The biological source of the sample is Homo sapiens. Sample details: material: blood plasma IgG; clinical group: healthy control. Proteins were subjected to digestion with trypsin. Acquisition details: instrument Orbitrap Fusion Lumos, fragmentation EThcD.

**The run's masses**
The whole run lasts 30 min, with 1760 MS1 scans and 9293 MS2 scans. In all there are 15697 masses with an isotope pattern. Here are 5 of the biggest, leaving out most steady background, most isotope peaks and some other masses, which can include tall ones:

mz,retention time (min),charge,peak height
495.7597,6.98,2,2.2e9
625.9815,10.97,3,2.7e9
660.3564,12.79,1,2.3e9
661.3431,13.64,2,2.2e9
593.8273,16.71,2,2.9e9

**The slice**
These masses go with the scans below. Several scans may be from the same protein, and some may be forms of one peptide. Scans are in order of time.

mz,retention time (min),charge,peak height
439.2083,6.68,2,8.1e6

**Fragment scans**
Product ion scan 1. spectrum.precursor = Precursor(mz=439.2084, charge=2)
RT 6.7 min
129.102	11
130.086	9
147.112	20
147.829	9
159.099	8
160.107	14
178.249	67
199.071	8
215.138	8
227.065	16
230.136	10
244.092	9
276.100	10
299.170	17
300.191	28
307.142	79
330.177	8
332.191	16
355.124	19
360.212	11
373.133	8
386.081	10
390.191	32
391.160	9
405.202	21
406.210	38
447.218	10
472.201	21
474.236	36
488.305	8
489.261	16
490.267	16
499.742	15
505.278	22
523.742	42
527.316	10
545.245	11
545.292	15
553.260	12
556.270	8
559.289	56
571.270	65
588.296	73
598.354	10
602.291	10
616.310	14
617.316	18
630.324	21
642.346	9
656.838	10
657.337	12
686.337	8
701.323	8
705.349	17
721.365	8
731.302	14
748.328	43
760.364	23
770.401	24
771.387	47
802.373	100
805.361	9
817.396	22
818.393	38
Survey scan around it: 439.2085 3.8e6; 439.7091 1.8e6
What each peak is:
y2 307.142
c5 588.296
b5 571.270
c6 748.328
y3 406.210
z3 390.191
y4 505.278
b4 472.201
y1 147.112
b3-H2O 355.124
z5 617.316
b2-H2O 227.065
z4+H 490.267
z4 489.261
y5-NH3 616.310
b6 731.302
b5-H2O 553.260
y1-H2O 129.102
y1-NH3 130.086
b3 373.133
Peptide call: EDQVVC(cam)K - 90%
Protein: CD5 antigen-like (CD5L, O43866)

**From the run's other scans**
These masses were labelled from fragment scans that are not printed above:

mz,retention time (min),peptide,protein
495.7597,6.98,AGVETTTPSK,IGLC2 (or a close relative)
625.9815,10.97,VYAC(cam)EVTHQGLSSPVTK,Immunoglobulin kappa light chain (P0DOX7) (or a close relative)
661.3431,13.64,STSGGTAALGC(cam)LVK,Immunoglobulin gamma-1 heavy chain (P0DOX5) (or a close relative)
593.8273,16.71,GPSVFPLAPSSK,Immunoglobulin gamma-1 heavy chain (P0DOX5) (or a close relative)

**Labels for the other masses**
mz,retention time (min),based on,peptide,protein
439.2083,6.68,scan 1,EDQVVC(cam)K,CD5L
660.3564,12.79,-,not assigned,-